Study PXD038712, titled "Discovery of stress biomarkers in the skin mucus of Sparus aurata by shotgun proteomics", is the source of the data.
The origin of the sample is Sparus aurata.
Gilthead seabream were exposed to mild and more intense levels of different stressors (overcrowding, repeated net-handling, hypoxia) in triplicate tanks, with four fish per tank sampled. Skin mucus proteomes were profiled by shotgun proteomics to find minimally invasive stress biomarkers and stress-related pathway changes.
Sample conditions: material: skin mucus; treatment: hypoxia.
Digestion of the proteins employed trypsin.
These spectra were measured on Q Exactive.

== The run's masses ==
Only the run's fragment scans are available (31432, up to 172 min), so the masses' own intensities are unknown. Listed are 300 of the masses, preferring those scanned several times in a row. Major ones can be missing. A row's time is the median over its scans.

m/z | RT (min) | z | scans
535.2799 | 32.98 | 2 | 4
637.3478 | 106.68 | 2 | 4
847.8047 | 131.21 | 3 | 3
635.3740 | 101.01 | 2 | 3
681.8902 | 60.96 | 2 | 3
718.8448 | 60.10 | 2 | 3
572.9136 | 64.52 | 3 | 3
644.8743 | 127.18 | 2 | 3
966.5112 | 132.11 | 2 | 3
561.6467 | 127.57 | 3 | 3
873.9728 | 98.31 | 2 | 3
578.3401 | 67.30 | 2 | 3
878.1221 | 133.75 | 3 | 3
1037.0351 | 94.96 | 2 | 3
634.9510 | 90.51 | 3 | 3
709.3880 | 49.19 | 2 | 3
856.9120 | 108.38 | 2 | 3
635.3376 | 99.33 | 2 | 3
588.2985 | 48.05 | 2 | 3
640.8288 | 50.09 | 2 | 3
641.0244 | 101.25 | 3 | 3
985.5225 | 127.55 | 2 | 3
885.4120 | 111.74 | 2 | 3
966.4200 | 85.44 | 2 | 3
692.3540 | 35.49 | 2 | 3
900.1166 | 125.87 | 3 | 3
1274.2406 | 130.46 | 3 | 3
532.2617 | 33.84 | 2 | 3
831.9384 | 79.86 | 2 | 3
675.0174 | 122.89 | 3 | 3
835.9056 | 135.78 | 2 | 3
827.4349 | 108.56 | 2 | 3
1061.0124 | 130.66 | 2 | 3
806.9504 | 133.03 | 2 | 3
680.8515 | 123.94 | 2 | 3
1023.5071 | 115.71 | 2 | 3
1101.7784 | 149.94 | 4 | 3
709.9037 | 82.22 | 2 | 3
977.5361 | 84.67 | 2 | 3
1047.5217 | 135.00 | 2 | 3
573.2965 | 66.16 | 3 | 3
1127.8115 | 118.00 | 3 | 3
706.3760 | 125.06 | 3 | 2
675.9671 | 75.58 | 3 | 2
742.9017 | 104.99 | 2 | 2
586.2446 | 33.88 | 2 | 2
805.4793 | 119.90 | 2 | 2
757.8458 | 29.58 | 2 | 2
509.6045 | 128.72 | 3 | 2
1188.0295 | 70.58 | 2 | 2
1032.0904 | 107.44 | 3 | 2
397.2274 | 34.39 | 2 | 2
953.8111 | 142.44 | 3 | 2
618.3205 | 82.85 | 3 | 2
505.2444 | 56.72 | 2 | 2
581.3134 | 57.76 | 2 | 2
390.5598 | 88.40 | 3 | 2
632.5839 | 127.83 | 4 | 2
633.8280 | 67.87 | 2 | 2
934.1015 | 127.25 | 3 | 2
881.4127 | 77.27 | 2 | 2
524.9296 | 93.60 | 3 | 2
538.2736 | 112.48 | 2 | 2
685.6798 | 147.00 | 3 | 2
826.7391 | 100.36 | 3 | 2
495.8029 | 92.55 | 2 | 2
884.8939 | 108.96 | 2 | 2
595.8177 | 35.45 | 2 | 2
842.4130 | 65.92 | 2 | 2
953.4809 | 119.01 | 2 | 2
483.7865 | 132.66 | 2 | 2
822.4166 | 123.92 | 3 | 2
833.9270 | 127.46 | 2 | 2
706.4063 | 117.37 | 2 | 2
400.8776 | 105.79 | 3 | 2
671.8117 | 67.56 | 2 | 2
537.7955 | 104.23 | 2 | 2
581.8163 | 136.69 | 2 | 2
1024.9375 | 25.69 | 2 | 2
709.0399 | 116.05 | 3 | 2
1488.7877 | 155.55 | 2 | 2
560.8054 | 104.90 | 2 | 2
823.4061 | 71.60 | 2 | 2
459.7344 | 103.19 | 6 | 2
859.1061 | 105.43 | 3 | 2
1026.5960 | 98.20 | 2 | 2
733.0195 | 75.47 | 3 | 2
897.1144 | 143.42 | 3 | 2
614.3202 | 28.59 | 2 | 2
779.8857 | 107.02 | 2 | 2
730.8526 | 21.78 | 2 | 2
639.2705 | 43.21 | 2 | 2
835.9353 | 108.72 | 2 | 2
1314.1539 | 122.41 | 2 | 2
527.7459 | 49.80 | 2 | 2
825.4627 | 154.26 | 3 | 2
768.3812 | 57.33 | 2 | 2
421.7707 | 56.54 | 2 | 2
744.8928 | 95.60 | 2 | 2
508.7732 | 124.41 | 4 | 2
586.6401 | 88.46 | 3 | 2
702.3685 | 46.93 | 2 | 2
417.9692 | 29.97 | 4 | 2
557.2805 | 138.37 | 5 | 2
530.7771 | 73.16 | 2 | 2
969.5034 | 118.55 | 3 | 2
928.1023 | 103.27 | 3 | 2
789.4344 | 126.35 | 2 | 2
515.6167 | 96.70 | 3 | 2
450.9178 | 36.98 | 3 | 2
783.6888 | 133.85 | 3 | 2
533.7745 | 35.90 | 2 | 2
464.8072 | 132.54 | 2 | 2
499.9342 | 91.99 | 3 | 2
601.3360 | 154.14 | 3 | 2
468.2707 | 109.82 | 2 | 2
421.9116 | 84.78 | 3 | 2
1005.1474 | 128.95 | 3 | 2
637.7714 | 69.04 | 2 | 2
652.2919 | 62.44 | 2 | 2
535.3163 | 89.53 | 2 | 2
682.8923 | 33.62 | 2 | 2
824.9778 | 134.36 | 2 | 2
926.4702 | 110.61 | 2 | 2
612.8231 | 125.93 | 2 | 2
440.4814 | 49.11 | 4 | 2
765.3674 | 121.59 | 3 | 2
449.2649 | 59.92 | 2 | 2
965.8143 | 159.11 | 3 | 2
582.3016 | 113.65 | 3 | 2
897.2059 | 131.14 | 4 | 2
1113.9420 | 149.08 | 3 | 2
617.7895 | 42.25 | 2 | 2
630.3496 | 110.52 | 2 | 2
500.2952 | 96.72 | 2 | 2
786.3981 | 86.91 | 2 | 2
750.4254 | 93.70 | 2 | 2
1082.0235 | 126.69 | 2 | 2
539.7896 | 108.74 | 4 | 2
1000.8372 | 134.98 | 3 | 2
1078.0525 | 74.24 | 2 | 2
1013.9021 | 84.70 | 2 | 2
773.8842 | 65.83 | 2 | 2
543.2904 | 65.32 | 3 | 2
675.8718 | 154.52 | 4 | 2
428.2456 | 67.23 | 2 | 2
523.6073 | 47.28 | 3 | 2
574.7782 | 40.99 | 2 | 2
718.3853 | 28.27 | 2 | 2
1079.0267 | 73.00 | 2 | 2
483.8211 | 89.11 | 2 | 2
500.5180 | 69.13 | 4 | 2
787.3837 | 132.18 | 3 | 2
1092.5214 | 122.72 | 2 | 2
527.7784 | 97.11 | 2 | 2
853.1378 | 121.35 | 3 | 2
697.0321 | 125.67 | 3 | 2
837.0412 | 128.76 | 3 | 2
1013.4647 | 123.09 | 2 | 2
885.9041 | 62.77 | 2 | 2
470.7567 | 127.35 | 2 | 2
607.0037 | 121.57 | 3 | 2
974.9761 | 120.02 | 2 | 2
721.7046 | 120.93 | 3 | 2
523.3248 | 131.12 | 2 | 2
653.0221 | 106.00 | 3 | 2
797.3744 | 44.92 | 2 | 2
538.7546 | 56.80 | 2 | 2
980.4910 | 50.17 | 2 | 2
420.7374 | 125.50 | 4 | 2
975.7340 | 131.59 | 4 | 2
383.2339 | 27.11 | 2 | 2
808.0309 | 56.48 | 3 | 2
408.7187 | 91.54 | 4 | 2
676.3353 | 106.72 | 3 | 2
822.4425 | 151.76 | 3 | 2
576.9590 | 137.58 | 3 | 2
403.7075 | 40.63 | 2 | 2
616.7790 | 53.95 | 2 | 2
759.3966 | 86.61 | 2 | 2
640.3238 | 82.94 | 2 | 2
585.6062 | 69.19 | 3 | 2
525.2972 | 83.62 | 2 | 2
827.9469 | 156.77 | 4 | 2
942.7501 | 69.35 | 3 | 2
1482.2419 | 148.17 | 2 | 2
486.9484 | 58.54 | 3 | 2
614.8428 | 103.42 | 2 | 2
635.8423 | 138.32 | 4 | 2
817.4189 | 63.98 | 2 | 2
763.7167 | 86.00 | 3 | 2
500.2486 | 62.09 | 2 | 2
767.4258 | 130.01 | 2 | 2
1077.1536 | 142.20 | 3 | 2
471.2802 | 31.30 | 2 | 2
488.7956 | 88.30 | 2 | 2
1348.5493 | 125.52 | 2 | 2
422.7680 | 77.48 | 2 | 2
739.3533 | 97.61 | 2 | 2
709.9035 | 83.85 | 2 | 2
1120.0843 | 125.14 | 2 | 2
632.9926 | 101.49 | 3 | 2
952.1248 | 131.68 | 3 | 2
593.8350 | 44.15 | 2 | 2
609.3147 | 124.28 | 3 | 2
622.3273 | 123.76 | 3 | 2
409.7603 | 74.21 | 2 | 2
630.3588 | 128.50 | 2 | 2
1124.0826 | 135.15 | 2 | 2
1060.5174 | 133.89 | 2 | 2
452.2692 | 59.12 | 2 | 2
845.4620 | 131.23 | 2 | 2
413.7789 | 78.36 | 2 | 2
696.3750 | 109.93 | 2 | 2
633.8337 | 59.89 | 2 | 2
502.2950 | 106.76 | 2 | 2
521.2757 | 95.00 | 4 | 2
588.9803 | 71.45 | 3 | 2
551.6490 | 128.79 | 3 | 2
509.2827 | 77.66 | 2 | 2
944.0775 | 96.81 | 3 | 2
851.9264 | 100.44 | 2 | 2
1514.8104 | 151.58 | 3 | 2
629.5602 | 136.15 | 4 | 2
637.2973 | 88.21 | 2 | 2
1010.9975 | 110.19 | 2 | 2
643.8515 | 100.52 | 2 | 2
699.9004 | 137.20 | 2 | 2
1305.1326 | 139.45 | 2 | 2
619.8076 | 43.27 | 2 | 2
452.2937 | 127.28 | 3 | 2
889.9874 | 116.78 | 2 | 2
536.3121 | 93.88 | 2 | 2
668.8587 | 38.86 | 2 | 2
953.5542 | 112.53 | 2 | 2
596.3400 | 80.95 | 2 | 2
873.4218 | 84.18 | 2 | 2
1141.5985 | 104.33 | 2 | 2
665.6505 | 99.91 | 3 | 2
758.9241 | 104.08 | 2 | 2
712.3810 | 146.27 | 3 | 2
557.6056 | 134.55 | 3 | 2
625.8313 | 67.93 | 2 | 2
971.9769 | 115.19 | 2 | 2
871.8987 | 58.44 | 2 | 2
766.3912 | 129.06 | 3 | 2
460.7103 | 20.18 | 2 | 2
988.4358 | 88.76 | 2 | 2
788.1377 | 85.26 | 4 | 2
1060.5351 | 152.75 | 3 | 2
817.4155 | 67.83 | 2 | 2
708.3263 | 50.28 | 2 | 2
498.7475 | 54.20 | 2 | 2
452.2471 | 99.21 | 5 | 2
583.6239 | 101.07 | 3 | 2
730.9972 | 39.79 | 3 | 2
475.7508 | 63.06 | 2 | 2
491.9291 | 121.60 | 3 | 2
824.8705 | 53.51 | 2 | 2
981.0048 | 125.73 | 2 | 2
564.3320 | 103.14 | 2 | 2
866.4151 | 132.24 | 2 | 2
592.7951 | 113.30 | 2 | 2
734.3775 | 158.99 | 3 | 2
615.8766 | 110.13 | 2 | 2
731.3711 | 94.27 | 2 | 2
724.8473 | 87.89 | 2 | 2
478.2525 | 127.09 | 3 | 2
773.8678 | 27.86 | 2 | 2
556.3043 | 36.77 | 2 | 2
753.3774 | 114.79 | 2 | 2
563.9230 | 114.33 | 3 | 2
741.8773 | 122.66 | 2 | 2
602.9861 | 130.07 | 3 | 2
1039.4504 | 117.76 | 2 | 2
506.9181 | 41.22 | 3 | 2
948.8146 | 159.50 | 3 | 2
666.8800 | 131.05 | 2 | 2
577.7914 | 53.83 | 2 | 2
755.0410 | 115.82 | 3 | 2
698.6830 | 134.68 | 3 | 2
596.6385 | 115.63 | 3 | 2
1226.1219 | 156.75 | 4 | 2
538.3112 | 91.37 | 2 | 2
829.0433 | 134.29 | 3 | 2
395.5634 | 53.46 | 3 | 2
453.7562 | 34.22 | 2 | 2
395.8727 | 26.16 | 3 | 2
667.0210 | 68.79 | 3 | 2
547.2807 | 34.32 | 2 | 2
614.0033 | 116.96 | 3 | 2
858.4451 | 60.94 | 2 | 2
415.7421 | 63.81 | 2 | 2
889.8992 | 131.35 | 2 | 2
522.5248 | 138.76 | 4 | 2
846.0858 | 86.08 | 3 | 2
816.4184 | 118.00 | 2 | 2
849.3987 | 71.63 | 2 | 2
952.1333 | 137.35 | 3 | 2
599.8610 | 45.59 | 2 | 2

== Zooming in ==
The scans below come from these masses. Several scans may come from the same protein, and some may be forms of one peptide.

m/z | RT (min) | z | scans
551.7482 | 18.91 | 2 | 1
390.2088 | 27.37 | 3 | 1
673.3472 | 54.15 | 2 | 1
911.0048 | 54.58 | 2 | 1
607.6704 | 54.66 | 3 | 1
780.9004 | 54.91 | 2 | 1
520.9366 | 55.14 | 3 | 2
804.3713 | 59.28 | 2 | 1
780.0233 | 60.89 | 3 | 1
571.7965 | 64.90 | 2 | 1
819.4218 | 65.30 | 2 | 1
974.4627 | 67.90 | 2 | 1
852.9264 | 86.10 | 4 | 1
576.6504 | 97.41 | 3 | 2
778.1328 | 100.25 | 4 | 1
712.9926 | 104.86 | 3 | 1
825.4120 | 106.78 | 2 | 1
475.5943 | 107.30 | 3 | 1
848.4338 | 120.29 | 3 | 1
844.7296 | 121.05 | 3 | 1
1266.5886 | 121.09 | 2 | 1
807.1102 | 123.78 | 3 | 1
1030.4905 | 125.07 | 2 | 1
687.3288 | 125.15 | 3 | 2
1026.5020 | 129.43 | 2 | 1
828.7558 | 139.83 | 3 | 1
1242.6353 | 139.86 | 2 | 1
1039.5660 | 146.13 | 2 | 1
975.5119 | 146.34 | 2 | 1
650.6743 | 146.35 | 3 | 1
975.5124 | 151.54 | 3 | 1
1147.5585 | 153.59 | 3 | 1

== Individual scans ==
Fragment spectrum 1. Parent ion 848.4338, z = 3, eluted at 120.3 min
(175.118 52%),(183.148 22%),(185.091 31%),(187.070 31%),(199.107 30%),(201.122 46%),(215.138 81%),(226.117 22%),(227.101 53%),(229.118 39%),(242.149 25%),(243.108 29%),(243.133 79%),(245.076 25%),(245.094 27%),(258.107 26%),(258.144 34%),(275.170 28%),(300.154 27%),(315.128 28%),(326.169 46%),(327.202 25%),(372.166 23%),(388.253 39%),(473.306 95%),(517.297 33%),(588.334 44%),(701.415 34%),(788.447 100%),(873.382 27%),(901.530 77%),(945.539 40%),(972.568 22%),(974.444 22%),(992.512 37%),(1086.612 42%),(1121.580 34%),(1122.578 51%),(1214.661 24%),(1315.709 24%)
Sequences that fit:
- WGQQSTNALNQTQNALSLAEIQK (confidence 99%)
Source protein: GRB10 interacting GYF protein 2 (GIGYF2, A0A671Z0I3)
Marked peaks: 788.447 (y7), 901.530 (y8), 588.334 (y5), 1086.612 (y10), 388.253 (y3), 701.415 (y6), 258.144 (y2-NH3), 517.297 (y4), 275.170 (y2), 873.382 (b8), 1214.661 (y11), 1315.709 (y12), 372.166 (b3), 972.568 (y9)

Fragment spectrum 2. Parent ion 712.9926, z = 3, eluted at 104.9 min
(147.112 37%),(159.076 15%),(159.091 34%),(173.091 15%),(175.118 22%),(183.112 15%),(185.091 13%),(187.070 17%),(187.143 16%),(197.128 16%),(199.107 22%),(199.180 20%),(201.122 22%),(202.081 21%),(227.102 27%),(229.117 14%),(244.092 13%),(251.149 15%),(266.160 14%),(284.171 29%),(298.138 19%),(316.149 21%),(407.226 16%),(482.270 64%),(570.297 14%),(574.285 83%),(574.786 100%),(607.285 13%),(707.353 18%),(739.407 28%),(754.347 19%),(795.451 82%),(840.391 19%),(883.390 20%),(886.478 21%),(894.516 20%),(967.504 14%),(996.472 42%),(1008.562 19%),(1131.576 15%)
Sequences that fit:
- NSEMNMGELSSAFSAVPTHK (confidence 90%)
Source protein: Adenosylhomocysteinase like 1 (AHCYL1, A0A671TQH6)
Marked peaks: 482.270 (y4), 147.112 (y1), 284.171 (y2), 739.407 (y7), 202.081 (b2), 886.478 (y8), 707.353 (y14-NH3++), 1131.576 (y11), 266.160 (y2-H2O)

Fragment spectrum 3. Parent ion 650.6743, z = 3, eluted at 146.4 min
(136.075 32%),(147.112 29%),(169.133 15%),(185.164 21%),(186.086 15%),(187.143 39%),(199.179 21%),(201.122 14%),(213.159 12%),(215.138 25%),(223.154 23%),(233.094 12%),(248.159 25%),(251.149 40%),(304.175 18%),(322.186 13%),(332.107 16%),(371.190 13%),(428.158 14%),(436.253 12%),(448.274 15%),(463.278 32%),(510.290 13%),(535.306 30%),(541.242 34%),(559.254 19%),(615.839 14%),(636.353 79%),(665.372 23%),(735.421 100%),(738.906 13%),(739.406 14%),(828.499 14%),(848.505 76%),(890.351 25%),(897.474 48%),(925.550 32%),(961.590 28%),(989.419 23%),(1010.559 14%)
Sequences that fit:
- EMANISEDVIIVTSSLTK (confidence 99%)
Source protein: Coatomer subunit gamma (COPG2, A0A671Z1E9)
Marked peaks: 735.421 (y7), 636.353 (y6), 848.505 (y8), 187.143 (int. LT-CO), 541.242 (b5-H2O), 535.306 (y5), 147.112 (y1), 961.590 (y9), 215.138 (int. LT), 890.351 (b8), 248.159 (y2), 989.419 (b9), 185.164 (int. VI-CO), 559.254 (b5), 332.107 (int. SED), 448.274 (y4), 186.086 (int. AN), 201.122 (int. IS), 428.158 (b4-H2O), 233.094 (a2), 213.159 (int. VI)

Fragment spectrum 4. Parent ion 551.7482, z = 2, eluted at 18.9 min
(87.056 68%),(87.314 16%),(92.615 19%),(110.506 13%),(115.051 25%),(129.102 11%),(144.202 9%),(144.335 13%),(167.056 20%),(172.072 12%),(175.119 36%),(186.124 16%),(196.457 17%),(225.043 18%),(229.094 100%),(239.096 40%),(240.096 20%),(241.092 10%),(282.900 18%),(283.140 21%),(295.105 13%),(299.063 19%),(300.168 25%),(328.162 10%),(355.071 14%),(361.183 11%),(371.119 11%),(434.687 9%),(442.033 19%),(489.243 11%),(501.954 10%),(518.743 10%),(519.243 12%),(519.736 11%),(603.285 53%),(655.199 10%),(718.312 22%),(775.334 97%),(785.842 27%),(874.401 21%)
Sequences that fit:
- GGNVGDGGGAADR (confidence 99%)
Source protein: Transitional endoplasmic reticulum ATPase (VCP, A0A671VWG5)
Marked peaks: 229.094 (b3), 775.334 (y9), 87.056 (a2), 603.285 (y7), 175.119 (y1), 300.168 (a4), 115.051 (b2), 718.312 (y8), 874.401 (y10), 172.072 (int. GN), 361.183 (y3), 489.243 (y5), 328.162 (b4)

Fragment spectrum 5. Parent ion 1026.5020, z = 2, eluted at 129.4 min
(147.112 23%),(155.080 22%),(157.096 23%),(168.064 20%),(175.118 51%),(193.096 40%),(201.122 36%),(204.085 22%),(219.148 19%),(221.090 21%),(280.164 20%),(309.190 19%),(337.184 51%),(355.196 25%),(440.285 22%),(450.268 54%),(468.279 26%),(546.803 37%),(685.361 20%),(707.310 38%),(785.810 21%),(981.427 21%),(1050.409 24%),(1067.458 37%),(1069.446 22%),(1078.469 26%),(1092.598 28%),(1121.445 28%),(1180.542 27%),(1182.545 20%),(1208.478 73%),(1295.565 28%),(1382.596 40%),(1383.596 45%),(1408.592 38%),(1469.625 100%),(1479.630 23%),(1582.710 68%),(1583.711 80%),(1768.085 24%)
Sequences that fit: not identified

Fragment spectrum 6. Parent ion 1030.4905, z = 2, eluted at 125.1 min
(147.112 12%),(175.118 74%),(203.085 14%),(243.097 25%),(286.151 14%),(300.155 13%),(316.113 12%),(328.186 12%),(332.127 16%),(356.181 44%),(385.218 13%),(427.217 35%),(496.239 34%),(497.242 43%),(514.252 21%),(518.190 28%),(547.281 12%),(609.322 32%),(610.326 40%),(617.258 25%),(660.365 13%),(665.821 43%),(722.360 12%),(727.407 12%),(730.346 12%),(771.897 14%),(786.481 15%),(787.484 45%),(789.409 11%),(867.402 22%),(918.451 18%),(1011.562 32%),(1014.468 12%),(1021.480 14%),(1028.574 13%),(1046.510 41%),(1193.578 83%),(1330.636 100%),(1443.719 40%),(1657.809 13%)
Sequences that fit:
- AMEADVLHFQEELATAER (confidence 99%)
Source protein: Myosin-9 (MYH9, A0A671YFK1)
Marked peaks: 1330.636 (y11), 1193.578 (y10), 175.118 (y1), 665.821 (y11++), 1046.510 (y9), 1443.719 (y12), 518.190 (b5), 617.258 (b6), 867.402 (b8), 918.451 (y8), 332.127 (b3), 771.897 (y13++), 286.151 (y2-H2O), 1021.480 (precursor-H2O++), 203.085 (b2), 660.365 (y6), 1657.809 (y14), 547.281 (y5), 722.360 (y12++), 730.346 (b7), 1014.468 (b9), 316.113 (int. EAD), 328.186 (int. DVL), 789.409 (y7)

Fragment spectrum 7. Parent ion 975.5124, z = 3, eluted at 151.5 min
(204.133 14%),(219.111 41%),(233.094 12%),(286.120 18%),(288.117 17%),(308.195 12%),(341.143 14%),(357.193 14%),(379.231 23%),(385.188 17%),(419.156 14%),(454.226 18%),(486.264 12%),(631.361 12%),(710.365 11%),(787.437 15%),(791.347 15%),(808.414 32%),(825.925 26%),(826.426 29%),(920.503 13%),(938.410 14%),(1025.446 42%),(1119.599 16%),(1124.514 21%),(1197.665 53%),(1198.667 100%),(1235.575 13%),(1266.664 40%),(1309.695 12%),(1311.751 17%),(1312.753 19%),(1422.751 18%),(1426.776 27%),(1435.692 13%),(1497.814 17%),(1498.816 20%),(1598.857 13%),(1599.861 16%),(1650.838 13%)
Sequences that fit:
- EFLPILQEEPLPPLALVSFTEEEQR (confidence 60%)
- something else (confidence 40%)
Source protein: GRB10 interacting GYF protein 2 (GIGYF2, A0A671Z0I3), if the peptide is right
Marked peaks: 1025.446 (y8), 808.414 (y14++), 1124.514 (y9), 1599.861 (b14-NH3), 791.347 (y6), 938.410 (y7), 1598.857 (b14-H2O), 1309.695 (b11)

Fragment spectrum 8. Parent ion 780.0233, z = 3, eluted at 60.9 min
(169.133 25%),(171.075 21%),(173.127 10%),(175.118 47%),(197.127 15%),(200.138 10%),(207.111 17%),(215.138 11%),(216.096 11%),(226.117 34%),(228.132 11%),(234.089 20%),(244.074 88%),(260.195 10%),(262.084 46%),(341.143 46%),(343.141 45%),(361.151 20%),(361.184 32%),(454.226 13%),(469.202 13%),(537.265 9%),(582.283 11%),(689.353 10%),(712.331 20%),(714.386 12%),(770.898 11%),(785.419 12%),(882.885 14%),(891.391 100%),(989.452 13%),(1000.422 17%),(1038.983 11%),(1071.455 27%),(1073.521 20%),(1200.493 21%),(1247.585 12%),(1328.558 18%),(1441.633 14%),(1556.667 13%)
Sequences that fit:
- C(cam)TVPVPQDLQEAC(cam)QNENAHK (confidence 99%)
Source protein: FMR1 autosomal homolog 1 (FXR1, A0A671VF23)
Marked peaks: 891.391 (y15++), 244.074 (b2-H2O), 341.143 (int. PQD), 262.084 (b2), 343.141 (b3-H2O), 226.117 (int. PQ), 1071.455 (y9), 169.133 (int. VP-CO), 1200.493 (y10), 361.151 (b3), 234.089 (a2), 712.331 (y6), 1328.558 (y11), 1000.422 (y8), 197.127 (int. VP), 882.885 (y15-NH3++), 1441.633 (y12), 989.452 (y17++), 1556.667 (y13), 454.226 (int. PQDL), 1038.983 (y18++), 582.283 (int. PQDLQ), 537.265 (int. PVPQD)

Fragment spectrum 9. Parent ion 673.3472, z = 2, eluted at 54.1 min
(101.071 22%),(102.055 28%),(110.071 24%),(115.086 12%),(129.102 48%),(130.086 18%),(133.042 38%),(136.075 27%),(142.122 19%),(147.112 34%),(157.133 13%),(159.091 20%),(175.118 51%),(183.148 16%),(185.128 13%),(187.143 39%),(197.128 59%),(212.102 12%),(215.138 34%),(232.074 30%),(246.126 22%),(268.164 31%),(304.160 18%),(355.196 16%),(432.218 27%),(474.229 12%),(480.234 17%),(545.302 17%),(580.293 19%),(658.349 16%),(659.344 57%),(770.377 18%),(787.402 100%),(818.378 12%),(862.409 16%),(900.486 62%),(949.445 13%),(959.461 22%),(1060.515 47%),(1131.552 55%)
Sequences that fit:
- LTAC(cam)IQNLQER (confidence 99%)
Source protein: Septin-type G domain-containing protein (A0A671WIY5)
Marked peaks: 787.402 (y6), 900.486 (y7), 197.128 (b2-H2O), 659.344 (y5), 1131.552 (y9), 175.118 (y1), 1060.515 (y8), 187.143 (a2), 133.042 (immonium C(cam)), 215.138 (b2), 268.164 (b3-H2O), 232.074 (int. AC(cam)), 102.055 (immonium E), 432.218 (y3), 101.071 (immonium Q), 304.160 (y2), 770.377 (y6-NH3), 545.302 (y4)

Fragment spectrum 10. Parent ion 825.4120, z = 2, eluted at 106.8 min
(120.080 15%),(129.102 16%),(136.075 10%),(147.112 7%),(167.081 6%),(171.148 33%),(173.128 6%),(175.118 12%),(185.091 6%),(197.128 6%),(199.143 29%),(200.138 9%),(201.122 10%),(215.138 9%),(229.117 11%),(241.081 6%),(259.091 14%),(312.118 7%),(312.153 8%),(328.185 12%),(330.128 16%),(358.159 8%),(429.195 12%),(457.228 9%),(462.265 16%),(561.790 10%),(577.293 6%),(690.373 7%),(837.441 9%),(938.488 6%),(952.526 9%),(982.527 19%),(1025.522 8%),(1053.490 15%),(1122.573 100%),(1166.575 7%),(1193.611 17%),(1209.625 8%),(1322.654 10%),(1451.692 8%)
Sequences that fit:
- ADPSLLGFSVNASSER (confidence 60%)
- something else (confidence 40%)
Source protein: GRB10 interacting GYF protein 2 (GIGYF2, A0A671Z0I3), if the peptide is right
Marked peaks: 120.080 (immonium F), 1053.490 (y10), 175.118 (y1), 1166.575 (y11)
Probable co-eluting peptide: VVEEAPSTFLDSVTR [z=2] - 199.143 (b2), 328.185 (b3), 457.228 (b4), 462.265 (y4), 577.293 (y5), 690.373 (y6), 837.441 (y7), 938.488 (y8), 1025.522 (y9), 1122.573 (y10), 1193.611 (y11), 1322.654 (y12), 1451.692 (y13)

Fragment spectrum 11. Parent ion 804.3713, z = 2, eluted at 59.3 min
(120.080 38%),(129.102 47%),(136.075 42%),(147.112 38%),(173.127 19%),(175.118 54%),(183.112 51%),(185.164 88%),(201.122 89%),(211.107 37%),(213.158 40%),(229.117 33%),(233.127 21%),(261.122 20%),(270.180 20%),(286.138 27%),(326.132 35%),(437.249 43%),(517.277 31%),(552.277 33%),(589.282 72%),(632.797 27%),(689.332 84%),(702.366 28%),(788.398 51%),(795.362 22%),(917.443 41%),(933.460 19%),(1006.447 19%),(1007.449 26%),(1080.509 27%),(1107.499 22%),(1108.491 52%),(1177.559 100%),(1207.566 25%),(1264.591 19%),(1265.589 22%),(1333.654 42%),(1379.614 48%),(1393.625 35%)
Sequences that fit:
- EVDSPYEVHDYVR (confidence 99%)
Source protein: GRB10 interacting GYF protein 2 (GIGYF2, A0A671Z0I3)
Marked peaks: 1177.559 (y9), 201.122 (a2), 689.332 (y5), 589.282 (y9++), 175.118 (y1), 788.398 (y6), 1379.614 (y11), 437.249 (y3), 136.075 (immonium Y), 917.443 (y7), 211.107 (b2-H2O), 326.132 (b3-H2O), 229.117 (b2), 552.277 (y4), 632.797 (y10++), 1080.509 (y8), 1265.589 (y10 M+1), 795.362 (precursor-H2O++), 233.127 (int. PY-CO), 261.122 (int. PY), 1264.591 (y10)

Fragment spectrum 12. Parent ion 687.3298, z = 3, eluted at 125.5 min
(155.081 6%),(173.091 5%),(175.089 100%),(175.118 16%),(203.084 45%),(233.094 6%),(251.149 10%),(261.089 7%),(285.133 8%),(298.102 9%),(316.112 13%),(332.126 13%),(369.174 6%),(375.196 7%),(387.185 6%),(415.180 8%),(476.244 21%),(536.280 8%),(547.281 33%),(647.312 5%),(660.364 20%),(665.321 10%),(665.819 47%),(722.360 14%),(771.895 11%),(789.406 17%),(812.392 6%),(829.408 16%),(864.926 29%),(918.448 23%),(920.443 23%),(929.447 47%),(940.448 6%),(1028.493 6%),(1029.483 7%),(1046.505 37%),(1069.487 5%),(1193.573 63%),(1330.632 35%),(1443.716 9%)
Same neutral mass as scan 6, at another charge and at about the same time. Recurring here: scan 6's y8, y9, y10, y11, y11++, y12, y12++ and y13++.
Sequences that fit:
- AMEADVLHFQEELATAER (confidence 99%)
Source protein: Myosin-9 (MYH9, A0A671YFK1)
Marked peaks: 175.089 (a2), 1193.573 (y10), 929.447 (y16++), 665.819 (y11++), 203.084 (b2), 1046.505 (y9), 1330.632 (y11), 547.281 (y5), 864.926 (y15++), 918.448 (y8), 920.443 (y16-H2O++), 476.244 (y4), 660.364 (y6), 789.406 (y7), 829.408 (y14++), 175.118 (y1), 722.360 (y12++), 332.126 (b3), 316.112 (int. EAD), 771.895 (y13++), 251.149 (int. LH), 298.102 (int. EAD-H2O), 1443.716 (y12), 285.133 (int. HF), 415.180 (int. EADV), 375.196 (y3), 261.089 (int. ME), 1029.483 (y9-NH3), 233.094 (int. ME-CO), 155.081 (int. AT-H2O), 1028.493 (y9-H2O), 173.091 (int. AT)

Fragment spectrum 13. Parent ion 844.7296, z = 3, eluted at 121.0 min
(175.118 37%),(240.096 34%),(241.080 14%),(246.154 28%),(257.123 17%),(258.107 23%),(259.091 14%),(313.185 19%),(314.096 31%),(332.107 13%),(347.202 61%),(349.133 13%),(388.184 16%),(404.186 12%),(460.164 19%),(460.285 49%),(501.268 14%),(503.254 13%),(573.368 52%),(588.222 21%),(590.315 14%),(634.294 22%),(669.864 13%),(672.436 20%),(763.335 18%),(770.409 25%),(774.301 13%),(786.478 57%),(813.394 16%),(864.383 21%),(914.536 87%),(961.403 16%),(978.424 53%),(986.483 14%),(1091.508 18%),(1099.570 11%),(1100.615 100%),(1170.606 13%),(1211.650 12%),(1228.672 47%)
Sequences that fit:
- IAQLEEELEEEQINTEMVNDR (confidence 99%)
Source protein: Myosin-9 (MYH9, A0A671YFK1)
Marked peaks: 978.424 (y8), 175.118 (y1), 634.294 (y5), 864.383 (y7), 313.185 (b3), 763.335 (y6), 1091.508 (y9), 961.403 (y8-NH3), 813.394 (b7), 503.254 (y4), 404.186 (y3)

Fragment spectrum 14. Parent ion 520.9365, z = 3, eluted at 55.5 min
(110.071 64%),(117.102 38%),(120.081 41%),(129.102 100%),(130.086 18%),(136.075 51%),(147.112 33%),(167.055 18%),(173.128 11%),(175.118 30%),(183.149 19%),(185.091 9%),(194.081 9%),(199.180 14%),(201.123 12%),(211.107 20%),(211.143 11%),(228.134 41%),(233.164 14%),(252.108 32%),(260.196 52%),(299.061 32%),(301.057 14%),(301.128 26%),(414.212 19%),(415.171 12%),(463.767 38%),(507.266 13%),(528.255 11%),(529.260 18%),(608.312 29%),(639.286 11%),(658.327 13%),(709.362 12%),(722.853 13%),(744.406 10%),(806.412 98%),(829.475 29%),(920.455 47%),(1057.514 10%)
Sequences that fit:
- VQIYHNPTTNAFR (confidence 99%)
Source protein: Vasodilator-stimulated phosphoprotein (vaspb, A0A671V2Q8)
Marked peaks: 806.412 (y7), 110.071 (immonium H), 136.075 (immonium Y), 920.455 (y8), 228.134 (b2), 120.081 (immonium F), 252.108 (int. HN), 175.118 (y1), 608.312 (y5), 301.128 (int. YH), 211.107 (b2-NH3), 414.212 (int. IYH), 529.260 (y9++), 722.853 (y12-NH3++), 658.327 (y11-H2O++), 507.266 (y4), 415.171 (int. YHN), 709.362 (y6), 528.255 (int. IYHN), 1057.514 (y9)

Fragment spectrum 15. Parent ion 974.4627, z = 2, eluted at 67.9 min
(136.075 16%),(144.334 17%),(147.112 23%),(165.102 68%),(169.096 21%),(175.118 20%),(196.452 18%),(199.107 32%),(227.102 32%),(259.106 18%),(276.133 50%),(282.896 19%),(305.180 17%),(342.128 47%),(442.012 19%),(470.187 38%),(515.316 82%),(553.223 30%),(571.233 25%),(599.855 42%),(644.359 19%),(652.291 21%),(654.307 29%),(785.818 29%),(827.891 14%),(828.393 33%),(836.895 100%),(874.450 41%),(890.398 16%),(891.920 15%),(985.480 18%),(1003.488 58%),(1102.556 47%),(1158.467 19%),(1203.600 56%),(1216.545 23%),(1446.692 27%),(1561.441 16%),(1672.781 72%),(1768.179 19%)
Sequences that fit:
- FQPEDQTVETEEPLSAK (confidence 99%)
Source protein: GRAM domain containing 4 (GRAMD4, A0A671YPV1)
Marked peaks: 836.895 (y15++), 515.316 (y5), 1672.781 (y15), 1003.488 (y9), 1203.600 (y11), 276.133 (b2), 342.128 (int. PED), 1102.556 (y10), 874.450 (y8), 470.187 (int. QPED), 199.107 (int. PE-CO), 227.102 (int. PE), 1446.692 (y13), 571.233 (int. PEDQT), 147.112 (y1), 644.359 (y6), 259.106 (b2-NH3), 985.480 (y9-H2O), 305.180 (y3), 891.920 (y16-H2O++), 827.891 (y15-H2O++)

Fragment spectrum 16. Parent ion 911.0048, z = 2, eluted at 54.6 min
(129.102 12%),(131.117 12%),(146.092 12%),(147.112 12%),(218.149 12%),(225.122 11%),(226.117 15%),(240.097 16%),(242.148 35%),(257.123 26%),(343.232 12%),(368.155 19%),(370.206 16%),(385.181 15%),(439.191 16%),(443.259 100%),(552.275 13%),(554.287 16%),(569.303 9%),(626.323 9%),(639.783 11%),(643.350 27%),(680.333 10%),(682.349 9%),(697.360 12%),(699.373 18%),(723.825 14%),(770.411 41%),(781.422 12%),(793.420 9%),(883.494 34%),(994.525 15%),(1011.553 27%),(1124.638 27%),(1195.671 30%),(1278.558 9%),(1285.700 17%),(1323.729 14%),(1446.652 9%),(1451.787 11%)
Sequences that fit:
- LQQQQALQLAQQPQAK (confidence 99%)
Source protein: GRB10 interacting GYF protein 2 (GIGYF2, A0A671Z0I3)
Marked peaks: 443.259 (y4), 770.411 (y7), 242.148 (b2), 883.494 (y8), 1195.671 (y11), 1011.553 (y9), 1124.638 (y10), 257.123 (int. QQ), 699.373 (y6), 554.287 (y5-NH3), 370.206 (b3), 385.181 (int. QQQ), 994.525 (y9-NH3), 226.117 (int. QP), 1323.729 (y12), 697.360 (b6), 218.149 (y2), 147.112 (y1), 129.102 (y1-H2O), 225.122 (b2-NH3), 1451.787 (y13), 680.333 (b6-NH3), 682.349 (y6-NH3), 793.420 (b7-NH3), 626.323 (b5)

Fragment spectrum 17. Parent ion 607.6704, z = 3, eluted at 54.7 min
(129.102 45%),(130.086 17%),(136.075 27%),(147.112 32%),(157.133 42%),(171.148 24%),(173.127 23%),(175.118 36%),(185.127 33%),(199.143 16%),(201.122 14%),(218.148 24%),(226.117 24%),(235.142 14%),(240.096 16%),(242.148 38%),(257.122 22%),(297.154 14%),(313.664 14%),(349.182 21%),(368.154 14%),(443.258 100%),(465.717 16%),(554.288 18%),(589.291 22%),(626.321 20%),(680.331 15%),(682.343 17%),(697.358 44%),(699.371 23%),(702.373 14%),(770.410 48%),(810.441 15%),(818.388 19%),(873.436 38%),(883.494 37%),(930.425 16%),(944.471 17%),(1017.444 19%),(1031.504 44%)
The same neutral mass as scan 16, at another charge and at about the same time. Recurring here: scan 16's b5, b6, y1, y2, y4, y6, y7 and y8.
Sequences that fit:
- LQQQQALQLAQQPQAK (confidence 99%)
Source protein: GRB10 interacting GYF protein 2 (GIGYF2, A0A671Z0I3)
Marked peaks: 443.258 (y4), 770.410 (y7), 129.102 (y1-H2O), 697.358 (b6), 157.133 (int. AL-CO), 242.148 (b2), 883.494 (y8), 185.127 (int. AL), 147.112 (y1), 226.117 (int. QP), 218.148 (y2), 699.371 (y6), 257.122 (int. QQ), 626.321 (b5), 554.288 (y5-NH3), 682.343 (y6-NH3), 130.086 (y1-NH3), 810.441 (b7), 680.331 (b6-NH3), 297.154 (int. PQA), 201.122 (y2-NH3)

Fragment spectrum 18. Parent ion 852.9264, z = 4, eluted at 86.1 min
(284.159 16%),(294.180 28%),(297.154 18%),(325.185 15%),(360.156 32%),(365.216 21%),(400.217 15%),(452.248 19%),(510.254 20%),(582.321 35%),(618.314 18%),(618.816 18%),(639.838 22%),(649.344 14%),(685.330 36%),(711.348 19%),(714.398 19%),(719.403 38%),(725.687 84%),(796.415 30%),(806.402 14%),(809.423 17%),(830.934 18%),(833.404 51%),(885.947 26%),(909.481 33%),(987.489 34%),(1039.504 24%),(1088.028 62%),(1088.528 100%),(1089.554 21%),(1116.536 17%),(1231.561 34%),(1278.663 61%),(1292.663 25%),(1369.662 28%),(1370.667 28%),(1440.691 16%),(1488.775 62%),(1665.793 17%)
Sequences that fit:
- VSEEAPPVASPVAPPVSEPQAPAQSMSHIQQSR (confidence 60%)
- something else (confidence 40%)
Source protein: GRB10 interacting GYF protein 2 (GIGYF2, A0A671Z0I3), if the peptide is right
Marked peaks: 1088.528 (y20++ M+1), 725.687 (y20+++), 1088.028 (y20++), 833.404 (y15++), 685.330 (y12++), 1370.667 (y12 M+1), 294.180 (int. PPV), 1369.662 (y12), 1039.504 (y19++), 365.216 (int. APPV), 510.254 (int. PPVSE), 452.248 (int. PPVAS), 297.154 (int. PQA), 1665.793 (y15), 284.159 (int. SPV), 1440.691 (y13), 806.402 (y31++++)

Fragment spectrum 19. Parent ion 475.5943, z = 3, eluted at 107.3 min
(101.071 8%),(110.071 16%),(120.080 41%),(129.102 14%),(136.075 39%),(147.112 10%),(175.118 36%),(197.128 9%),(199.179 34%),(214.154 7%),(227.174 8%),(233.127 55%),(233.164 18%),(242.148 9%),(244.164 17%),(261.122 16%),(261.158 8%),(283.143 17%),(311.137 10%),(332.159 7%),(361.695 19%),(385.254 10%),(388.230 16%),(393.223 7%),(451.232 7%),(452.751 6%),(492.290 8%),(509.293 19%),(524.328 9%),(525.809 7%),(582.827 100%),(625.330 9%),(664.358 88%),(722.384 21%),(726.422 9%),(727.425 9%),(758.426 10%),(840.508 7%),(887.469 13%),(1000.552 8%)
Sequences that fit:
- PYFLEAYRPIR (confidence 99%)
Source protein: Transitional endoplasmic reticulum ATPase (VCP, A0A671VWG5)
Marked peaks: 582.827 (y9++), 664.358 (y10++), 233.127 (a2), 120.080 (immonium F), 136.075 (immonium Y), 175.118 (y1), 509.293 (y8++), 233.164 (int. FL-CO), 283.143 (int. YF-CO), 388.230 (y6++), 261.122 (b2), 887.469 (y7-NH3), 385.254 (y3), 758.426 (y6-NH3), 311.137 (int. YF), 524.328 (y4-NH3), 1000.552 (y8-NH3), 261.158 (int. FL), 452.751 (y7++)

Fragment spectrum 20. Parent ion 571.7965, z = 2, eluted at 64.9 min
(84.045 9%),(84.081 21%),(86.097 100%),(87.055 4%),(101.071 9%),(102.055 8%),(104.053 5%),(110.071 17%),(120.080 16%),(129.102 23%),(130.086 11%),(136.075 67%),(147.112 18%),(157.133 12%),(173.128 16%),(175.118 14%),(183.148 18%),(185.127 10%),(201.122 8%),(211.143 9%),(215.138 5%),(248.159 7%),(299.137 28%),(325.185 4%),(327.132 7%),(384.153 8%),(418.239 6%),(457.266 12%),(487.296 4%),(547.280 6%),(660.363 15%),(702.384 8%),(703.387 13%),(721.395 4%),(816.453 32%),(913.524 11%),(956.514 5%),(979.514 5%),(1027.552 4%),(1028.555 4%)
Sequences that fit:
- YYGVLESGVR (confidence 99%)
Source protein: AIG1-type G domain-containing protein (A0A671XGK3)
Marked peaks: 86.097 (immonium L/I), 136.075 (immonium Y), 816.453 (y8), 299.137 (a2), 660.363 (y6), 175.118 (y1), 84.045 (immonium E-H2O), 102.055 (immonium E), 384.153 (b3), 327.132 (b2), 547.280 (y5), 418.239 (y4), 979.514 (y9)

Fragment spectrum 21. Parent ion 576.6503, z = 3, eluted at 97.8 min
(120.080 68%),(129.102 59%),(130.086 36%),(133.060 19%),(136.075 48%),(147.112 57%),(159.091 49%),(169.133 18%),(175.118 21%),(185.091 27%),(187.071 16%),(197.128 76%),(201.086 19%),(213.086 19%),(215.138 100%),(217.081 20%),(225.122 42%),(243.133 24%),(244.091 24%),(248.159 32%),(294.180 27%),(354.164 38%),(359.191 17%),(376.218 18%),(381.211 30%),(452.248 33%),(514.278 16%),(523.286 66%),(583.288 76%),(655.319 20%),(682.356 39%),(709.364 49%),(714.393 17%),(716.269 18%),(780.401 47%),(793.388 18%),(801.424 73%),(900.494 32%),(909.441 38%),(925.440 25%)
Sequences that fit:
- VPSVSSSALVSSLHMVK (confidence 90%)
Source protein: Coatomer subunit gamma (COPG2, A0A671Z1E9)
Marked peaks: 197.128 (b2), 801.424 (y7), 129.102 (y1-H2O), 147.112 (y1), 130.086 (y1-NH3), 452.248 (b5-H2O), 900.494 (y8), 169.133 (a2), 359.191 (int. SSAL), 714.393 (y6), 514.278 (y4)
Probable co-eluting peptide: ETADTDTADQVMASFK [z=3] - 294.180 (y2), 381.211 (y3), 583.288 (y5), 682.356 (y6), 925.440 (y8)

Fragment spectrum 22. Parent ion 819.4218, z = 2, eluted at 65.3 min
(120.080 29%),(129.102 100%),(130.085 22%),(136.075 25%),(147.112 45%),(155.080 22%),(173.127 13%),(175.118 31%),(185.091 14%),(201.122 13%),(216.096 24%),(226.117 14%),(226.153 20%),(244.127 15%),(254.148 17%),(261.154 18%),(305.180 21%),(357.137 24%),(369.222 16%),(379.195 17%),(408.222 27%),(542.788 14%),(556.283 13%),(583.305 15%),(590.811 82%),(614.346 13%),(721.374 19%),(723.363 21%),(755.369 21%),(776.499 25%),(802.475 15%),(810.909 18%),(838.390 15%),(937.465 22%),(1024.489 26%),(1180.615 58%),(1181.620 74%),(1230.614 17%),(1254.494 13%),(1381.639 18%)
Sequences that fit:
- KKDEISVDSLDFNK (confidence 99%)
Source protein: Serine/threonine-protein phosphatase 2A 55 kDa regulatory subunit B (ppp2r2ab, A0A671Z094)
Marked peaks: 129.102 (y1-H2O), 147.112 (y1), 120.080 (immonium F), 408.222 (y3), 1024.489 (y9), 937.465 (y8), 130.085 (y1-NH3), 755.369 (y13++), 723.363 (y6), 810.909 (precursor-NH3++), 261.154 (y2), 1381.639 (y12), 1230.614 (b11), 838.390 (y7), 244.127 (y2-NH3), 614.346 (b5)

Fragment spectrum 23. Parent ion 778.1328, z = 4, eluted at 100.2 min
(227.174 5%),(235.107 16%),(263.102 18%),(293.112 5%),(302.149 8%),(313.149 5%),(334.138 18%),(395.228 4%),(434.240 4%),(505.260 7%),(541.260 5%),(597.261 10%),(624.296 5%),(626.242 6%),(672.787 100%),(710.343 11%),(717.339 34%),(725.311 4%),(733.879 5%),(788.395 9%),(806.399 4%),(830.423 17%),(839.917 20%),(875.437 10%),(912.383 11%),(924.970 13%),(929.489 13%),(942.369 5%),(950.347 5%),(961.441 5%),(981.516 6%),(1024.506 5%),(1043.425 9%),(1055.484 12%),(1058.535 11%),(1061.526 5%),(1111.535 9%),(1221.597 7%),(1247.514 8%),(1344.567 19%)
Sequences that fit:
- VVETDPSPYC(cam)IVAPDTVIHC(cam)EGEPIRR (confidence 60%)
- something else (confidence 40%)
Source protein: Transitional endoplasmic reticulum ATPase (VCP, A0A671VWG5), if the peptide is right
Marked peaks: 839.917 (y14++), 924.970 (y16++), 875.437 (y15++), 981.516 (y17++), 1061.526 (y18++), 733.879 (y12++)

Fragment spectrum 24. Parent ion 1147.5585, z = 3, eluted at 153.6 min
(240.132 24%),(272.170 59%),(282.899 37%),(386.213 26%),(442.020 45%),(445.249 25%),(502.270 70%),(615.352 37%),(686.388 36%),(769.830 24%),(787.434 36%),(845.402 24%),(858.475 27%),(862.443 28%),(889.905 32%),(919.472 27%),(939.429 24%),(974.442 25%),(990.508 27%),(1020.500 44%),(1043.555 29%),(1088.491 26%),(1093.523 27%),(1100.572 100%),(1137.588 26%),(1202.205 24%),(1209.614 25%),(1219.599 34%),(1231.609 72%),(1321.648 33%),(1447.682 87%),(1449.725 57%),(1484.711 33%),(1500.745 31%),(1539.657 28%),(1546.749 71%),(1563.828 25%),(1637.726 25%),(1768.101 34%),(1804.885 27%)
Sequences that fit:
- FFGGHLWEQSEGYVGTVVSEMGGQATALGGGVGR (confidence 90%)
Source protein: INO80 complex subunit E (si:ch73-54f23.2, A0A671YJC8)
Marked peaks: 1100.572 (y13), 1447.682 (y16), 1231.609 (y14), 1546.749 (y17), 502.270 (y6), 615.352 (y7), 787.434 (y9), 686.388 (y8), 1043.555 (y12), 858.475 (y10), 1637.726 (b14), 974.442 (b8), 445.249 (y5), 769.830 (b13++), 845.402 (b7)

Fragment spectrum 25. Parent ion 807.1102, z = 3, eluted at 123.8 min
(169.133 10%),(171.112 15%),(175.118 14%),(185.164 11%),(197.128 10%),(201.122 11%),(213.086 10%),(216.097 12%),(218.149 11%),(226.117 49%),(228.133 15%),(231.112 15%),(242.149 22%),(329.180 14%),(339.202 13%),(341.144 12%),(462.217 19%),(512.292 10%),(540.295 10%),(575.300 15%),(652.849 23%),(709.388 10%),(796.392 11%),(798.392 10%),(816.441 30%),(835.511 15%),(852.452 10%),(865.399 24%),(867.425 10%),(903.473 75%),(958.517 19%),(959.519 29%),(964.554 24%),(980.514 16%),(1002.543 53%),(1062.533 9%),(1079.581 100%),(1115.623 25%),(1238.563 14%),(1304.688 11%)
Sequences that fit:
- VQQRPLLEDPQLVSGALIDEAK (confidence 99%)
Source protein: Nuclear factor 7, brain-like (A0A671UJE0)
Marked peaks: 1079.581 (b9), 903.473 (y9), 1002.543 (y10), 226.117 (int. PQ), 816.441 (y8), 1115.623 (y11), 964.554 (b8), 652.849 (b11++), 242.149 (int. QL), 462.217 (y4), 835.511 (b7), 228.133 (b2), 575.300 (y5), 329.180 (y3-H2O), 339.202 (int. PQL), 341.144 (int. DPQ), 216.097 (int. SGA), 1304.688 (b11), 218.149 (y2), 201.122 (y2-NH3), 709.388 (b12++), 213.086 (int. DP), 540.295 (b9++), 512.292 (b4)

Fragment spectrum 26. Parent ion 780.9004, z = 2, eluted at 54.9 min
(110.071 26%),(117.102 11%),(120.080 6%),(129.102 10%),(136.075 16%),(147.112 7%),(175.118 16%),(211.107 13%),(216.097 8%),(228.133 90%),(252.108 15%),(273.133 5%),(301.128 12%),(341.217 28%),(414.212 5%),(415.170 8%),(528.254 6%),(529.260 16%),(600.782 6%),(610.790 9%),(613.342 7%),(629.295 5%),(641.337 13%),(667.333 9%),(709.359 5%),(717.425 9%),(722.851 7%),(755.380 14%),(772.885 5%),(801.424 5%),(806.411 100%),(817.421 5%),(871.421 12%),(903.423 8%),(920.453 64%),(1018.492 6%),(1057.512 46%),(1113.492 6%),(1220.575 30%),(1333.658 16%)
The same neutral mass as scan 14, in a different charge state. The peaks in common include that scan's b2, y1, y6, y7, y8, y9 and y9++.
Sequences that fit:
- VQIYHNPTTNAFR (confidence 99%)
Source protein: Vasodilator-stimulated phosphoprotein (vaspb, A0A671V2Q8)
Marked peaks: 806.411 (y7), 228.133 (b2), 920.453 (y8), 1057.512 (y9), 1220.575 (y10), 341.217 (b3), 110.071 (immonium H), 529.260 (y9++), 1333.658 (y11), 136.075 (immonium Y), 175.118 (y1), 252.108 (int. HN), 755.380 (b6), 641.337 (b5), 211.107 (b2-NH3), 301.128 (int. YH), 667.333 (y11++), 610.790 (y10++), 415.170 (int. YHN), 216.097 (int. TN), 903.423 (y8-NH3), 613.342 (a5), 722.851 (y12-NH3++), 528.254 (int. IYHN), 120.080 (immonium F), 414.212 (int. IYH), 273.133 (int. YH-CO), 709.359 (y6)

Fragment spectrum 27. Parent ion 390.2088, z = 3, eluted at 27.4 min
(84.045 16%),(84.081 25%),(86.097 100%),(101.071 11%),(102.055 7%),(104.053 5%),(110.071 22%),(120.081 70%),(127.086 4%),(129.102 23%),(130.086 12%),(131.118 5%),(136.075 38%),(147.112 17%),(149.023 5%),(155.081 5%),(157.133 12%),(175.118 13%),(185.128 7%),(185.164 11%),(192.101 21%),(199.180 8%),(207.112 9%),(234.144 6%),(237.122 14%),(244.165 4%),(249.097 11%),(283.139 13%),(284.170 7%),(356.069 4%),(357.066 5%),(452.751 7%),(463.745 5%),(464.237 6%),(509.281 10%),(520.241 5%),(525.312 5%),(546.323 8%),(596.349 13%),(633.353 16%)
Sequences that fit:
- YTPGQLPQHK (confidence 90%)
Source protein: Alpha-L-fucosidase (FUCA1, A0A671U477)
Marked peaks: 86.097 (immonium L/I), 136.075 (immonium Y), 84.081 (immonium K-NH3), 129.102 (y1-H2O), 110.071 (immonium H), 147.112 (y1), 84.045 (immonium Q-NH3), 237.122 (a2), 283.139 (int. PGQ), 130.086 (y1-NH3), 101.071 (immonium Q), 509.281 (y4), 452.751 (y8++), 284.170 (y2)

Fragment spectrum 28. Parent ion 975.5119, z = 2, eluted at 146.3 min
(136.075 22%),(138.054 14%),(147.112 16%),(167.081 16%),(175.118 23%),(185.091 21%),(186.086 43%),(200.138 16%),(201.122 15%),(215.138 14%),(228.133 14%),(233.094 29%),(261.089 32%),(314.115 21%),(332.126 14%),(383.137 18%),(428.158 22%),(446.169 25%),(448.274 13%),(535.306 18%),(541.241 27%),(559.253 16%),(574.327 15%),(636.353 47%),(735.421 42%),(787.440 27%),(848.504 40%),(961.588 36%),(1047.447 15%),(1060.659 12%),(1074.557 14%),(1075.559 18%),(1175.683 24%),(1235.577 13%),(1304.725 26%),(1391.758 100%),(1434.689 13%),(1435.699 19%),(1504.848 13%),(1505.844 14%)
Same neutral mass as scan 3, at another charge and at about the same time. The peaks in common include scan 3's b5, y1, y4, y5, y6, y7, y8 and y9.
Sequences that fit:
- EMANISEDVIIVTSSLTK (confidence 99%)
Source protein: Coatomer subunit gamma (COPG2, A0A671Z1E9)
Marked peaks: 1391.758 (y13), 636.353 (y6), 186.086 (int. AN), 735.421 (y7), 848.504 (y8), 961.588 (y9), 261.089 (b2), 233.094 (a2), 541.241 (b5-H2O), 1304.725 (y12), 446.169 (b4), 1175.683 (y11), 428.158 (b4-H2O), 314.115 (b3-H2O), 535.306 (y5), 147.112 (y1), 559.253 (b5), 200.138 (int. NI-CO), 201.122 (int. IS), 1505.844 (y14 M+1), 332.126 (b3), 228.133 (int. NI), 215.138 (int. LT), 448.274 (y4), 1504.848 (y14), 1060.659 (y10)

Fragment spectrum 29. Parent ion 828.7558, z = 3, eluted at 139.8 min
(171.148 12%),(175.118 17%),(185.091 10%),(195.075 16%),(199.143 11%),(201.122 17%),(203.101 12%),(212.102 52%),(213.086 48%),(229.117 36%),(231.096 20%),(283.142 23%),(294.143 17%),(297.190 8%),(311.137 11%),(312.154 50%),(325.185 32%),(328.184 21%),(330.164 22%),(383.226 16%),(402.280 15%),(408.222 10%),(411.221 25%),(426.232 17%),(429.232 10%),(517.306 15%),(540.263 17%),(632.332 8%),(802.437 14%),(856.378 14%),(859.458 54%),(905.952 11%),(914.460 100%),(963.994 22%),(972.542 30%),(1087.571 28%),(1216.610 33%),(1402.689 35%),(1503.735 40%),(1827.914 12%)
Sequences that fit:
- ETVVEVPNITWEDIGGLDDVKR (confidence 99%)
Source protein: Transitional endoplasmic reticulum ATPase (VCP, A0A671VWG5)
Marked peaks: 914.460 (y16++), 859.458 (y8), 212.102 (int. PN), 312.154 (b3-H2O), 213.086 (b2-H2O), 1503.735 (y13), 229.117 (int. VE), 1402.689 (y12), 1216.610 (y11), 325.185 (int. PNI), 972.542 (y9), 1087.571 (y10), 411.221 (b4-H2O), 963.994 (y17++), 330.164 (b3), 328.184 (int. VVE), 231.096 (b2), 175.118 (y1), 540.263 (b5-H2O), 426.232 (int. PNIT), 201.122 (int. TV), 517.306 (y4), 402.280 (y3), 802.437 (y7), 171.148 (int. VV-CO), 203.101 (a2), 1827.914 (y16), 905.952 (y16-NH3++), 199.143 (int. VV), 429.232 (b4), 632.332 (y5)

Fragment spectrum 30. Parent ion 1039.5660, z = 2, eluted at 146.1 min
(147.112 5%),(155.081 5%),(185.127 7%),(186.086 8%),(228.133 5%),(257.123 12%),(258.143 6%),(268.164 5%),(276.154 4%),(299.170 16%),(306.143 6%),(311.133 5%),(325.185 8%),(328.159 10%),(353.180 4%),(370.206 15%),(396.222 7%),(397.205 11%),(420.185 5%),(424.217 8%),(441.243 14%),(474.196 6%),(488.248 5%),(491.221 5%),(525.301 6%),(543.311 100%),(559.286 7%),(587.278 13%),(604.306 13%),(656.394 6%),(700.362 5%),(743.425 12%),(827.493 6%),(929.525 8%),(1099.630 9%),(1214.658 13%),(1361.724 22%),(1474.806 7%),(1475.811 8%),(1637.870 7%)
Sequences that fit:
- ALNAAYIFN(deam)GLSVSIPGLEK (confidence 99%)
Source protein: Coatomer subunit gamma (COPG2, A0A671Z1E9)
Marked peaks: 543.311 (y5), 1361.724 (y13), 299.170 (b3), 370.206 (b4), 441.243 (b5), 1214.658 (y12), 587.278 (b6-NH3), 604.306 (b6), 743.425 (y7), 257.123 (int. NAA), 397.205 (int. PGLE), 1099.630 (y11), 186.086 (int. NA), 424.217 (b5-NH3), 1475.811 (y14 M+1), 929.525 (y9), 1474.806 (y14), 1637.870 (y15), 185.127 (b2), 656.394 (y6), 525.301 (y5-H2O), 306.143 (int. AAY), 258.143 (y2-H2O), 147.112 (y1), 228.133 (int. LN), 268.164 (int. IPG), 155.081 (int. PG), 700.362 (b7-NH3), 420.185 (int. NAAY), 276.154 (y2), 353.180 (b4-NH3)

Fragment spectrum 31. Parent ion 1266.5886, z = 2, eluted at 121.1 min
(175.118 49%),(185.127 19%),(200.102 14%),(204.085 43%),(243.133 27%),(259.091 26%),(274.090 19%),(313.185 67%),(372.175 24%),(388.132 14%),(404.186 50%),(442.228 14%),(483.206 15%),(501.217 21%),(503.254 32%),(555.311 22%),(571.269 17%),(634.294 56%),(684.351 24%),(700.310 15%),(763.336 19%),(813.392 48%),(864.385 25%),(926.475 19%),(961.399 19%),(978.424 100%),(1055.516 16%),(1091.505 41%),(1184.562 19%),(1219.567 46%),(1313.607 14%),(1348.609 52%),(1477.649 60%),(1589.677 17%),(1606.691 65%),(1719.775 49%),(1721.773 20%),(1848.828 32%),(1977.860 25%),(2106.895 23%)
The same neutral mass as scan 13, in a different charge state and at about the same time. The peaks in common include that scan's y1, y3, y4, y5, y6, y7, y8 and y9.
Sequences that fit:
- IAQLEEELEEEQINTEMVNDR (confidence 99%)
Source protein: Myosin-9 (MYH9, A0A671YFK1)
Marked peaks: 978.424 (y8), 313.185 (b3), 1606.691 (y13), 1477.649 (y12), 634.294 (y5), 1348.609 (y11), 404.186 (y3), 175.118 (y1), 1719.775 (y14), 813.392 (b7), 1219.567 (y10), 1091.505 (y9), 1848.828 (y15), 503.254 (y4), 243.133 (int. LE), 259.091 (int. EE), 1977.860 (y16), 864.385 (y7), 684.351 (b6), 372.175 (int. LEE), 2106.895 (y17), 555.311 (b5), 501.217 (int. LEEE), 185.127 (b2), 961.399 (y8-NH3), 926.475 (b8), 763.336 (y6), 1184.562 (b10), 1589.677 (y13-NH3), 1055.516 (b9), 442.228 (int. AQLE), 1313.607 (b11), 388.132 (int. EEE), 200.102 (int. AQ)

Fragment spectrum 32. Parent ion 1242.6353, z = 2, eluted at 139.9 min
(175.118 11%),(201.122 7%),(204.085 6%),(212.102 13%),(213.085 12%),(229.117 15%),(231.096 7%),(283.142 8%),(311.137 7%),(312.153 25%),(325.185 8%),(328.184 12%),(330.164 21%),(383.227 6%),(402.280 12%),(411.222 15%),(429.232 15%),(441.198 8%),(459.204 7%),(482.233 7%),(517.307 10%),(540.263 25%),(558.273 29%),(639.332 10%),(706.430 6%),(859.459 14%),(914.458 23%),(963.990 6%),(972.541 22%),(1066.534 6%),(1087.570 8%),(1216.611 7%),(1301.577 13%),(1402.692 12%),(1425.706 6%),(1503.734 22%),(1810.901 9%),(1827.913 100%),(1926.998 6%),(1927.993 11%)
The same neutral mass as scan 29, in a different charge state and at about the same time. Recurring here: scan 29's y9, y10, y11, y12, y13, y16, y16++ and y17++.
Sequences that fit:
- ETVVEVPNITWEDIGGLDDVKR (confidence 99%)
Source protein: Transitional endoplasmic reticulum ATPase (VCP, A0A671VWG5)
Marked peaks: 1827.913 (y16), 558.273 (b5), 540.263 (b5-H2O), 312.153 (b3-H2O), 914.458 (y16++), 1503.734 (y13), 972.541 (y9), 330.164 (b3), 229.117 (int. VE), 411.222 (b4-H2O), 429.232 (b4), 859.459 (y8), 212.102 (int. PN), 402.280 (y3), 328.184 (int. VVE), 1402.692 (y12), 213.085 (b2-H2O), 175.118 (y1), 517.307 (y4), 639.332 (b6-H2O), 1810.901 (y16-NH3), 1087.570 (y10), 325.185 (int. PNI), 231.096 (b2), 201.122 (int. TV), 1216.611 (y11), 963.990 (y17++)

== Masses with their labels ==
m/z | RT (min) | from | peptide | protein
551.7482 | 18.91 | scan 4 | GGNVGDGGGAADR | VCP
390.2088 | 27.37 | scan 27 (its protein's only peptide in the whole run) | YTPGQLPQHK | FUCA1 (rests on one peptide)
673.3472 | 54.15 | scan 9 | LTAC(cam)IQNLQER | Septin-type G domain-containing protein (A0A671WIY5)
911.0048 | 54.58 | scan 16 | LQQQQALQLAQQPQAK | GIGYF2
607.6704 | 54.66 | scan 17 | LQQQQALQLAQQPQAK | GIGYF2
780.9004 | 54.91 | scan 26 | VQIYHNPTTNAFR | vaspb
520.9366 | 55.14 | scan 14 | VQIYHNPTTNAFR | vaspb
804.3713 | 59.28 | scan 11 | EVDSPYEVHDYVR | GIGYF2
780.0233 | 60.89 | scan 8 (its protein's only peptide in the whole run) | C(cam)TVPVPQDLQEAC(cam)QNENAHK | FXR1 (rests on one peptide)
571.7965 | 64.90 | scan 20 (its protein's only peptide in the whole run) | YYGVLESGVR | AIG1-type G domain-containing protein (A0A671XGK3) (rests on one peptide)
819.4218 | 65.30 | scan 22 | KKDEISVDSLDFNK | ppp2r2ab
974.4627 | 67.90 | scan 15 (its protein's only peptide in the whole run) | FQPEDQTVETEEPLSAK | GRAMD4 (rests on one peptide)
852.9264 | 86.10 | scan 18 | VSEEAPPVASPVAPPVSEPQAPAQSMSHIQQSR (uncertain) | GIGYF2, if the peptide is right
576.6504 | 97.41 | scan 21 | VPSVSSSALVSSLHMVK | COPG2
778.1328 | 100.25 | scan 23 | VVETDPSPYC(cam)IVAPDTVIHC(cam)EGEPIRR (uncertain) | VCP, if the peptide is right
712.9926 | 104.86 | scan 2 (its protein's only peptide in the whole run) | NSEMNMGELSSAFSAVPTHK | AHCYL1 (rests on one peptide)
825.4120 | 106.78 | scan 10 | ADPSLLGFSVNASSER (uncertain) | GIGYF2, if the peptide is right
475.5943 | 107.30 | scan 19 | PYFLEAYRPIR | VCP
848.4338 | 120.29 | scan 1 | WGQQSTNALNQTQNALSLAEIQK | GIGYF2
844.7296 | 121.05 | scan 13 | IAQLEEELEEEQINTEMVNDR | MYH9
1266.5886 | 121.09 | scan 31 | IAQLEEELEEEQINTEMVNDR | MYH9
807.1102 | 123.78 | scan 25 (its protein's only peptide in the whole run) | VQQRPLLEDPQLVSGALIDEAK | Nuclear factor 7, brain-like (A0A671UJE0) (rests on one peptide)
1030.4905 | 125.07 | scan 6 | AMEADVLHFQEELATAER | MYH9
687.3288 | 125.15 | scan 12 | AMEADVLHFQEELATAER | MYH9
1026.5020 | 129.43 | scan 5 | unlabelled | -
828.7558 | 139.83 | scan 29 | ETVVEVPNITWEDIGGLDDVKR | VCP
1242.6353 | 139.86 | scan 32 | ETVVEVPNITWEDIGGLDDVKR | VCP
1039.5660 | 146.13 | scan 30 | ALNAAYIFN(deam)GLSVSIPGLEK | COPG2
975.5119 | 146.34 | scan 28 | EMANISEDVIIVTSSLTK | COPG2
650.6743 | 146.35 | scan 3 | EMANISEDVIIVTSSLTK | COPG2
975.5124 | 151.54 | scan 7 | EFLPILQEEPLPPLALVSFTEEEQR (uncertain) | GIGYF2, if the peptide is right
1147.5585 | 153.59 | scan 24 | FFGGHLWEQSEGYVGTVVSEMGGQATALGGGVGR | si:ch73-54f23.2

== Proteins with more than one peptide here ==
- Scans 1, 11, 16 and 17: 3 peptides of GRB10 interacting GYF protein 2 (GIGYF2, A0A671Z0I3). These scans cover residues 990-1012, 1035-1050 and 1228-1240 of its 1353 residues. Scans 7, 10 and 18 may belong here too.
- Scans 3, 21, 28 and 30: 3 peptides of Coatomer subunit gamma (COPG2, A0A671Z1E9). These scans cover residues 94-111, 152-168 and 541-560 of its 873 residues.
- Scans 4, 19, 29 and 32: 3 peptides of Transitional endoplasmic reticulum ATPase (VCP, A0A671VWG5). These scans cover residues 137-147, 466-487 and 587-599 of its 806 residues. Scan 23 may belong here too.
- Scans 6, 12, 13 and 31: 2 peptides of Myosin-9 (MYH9, A0A671YFK1). These scans cover residues 1681-1698 and 1735-1755 of its 1960 residues.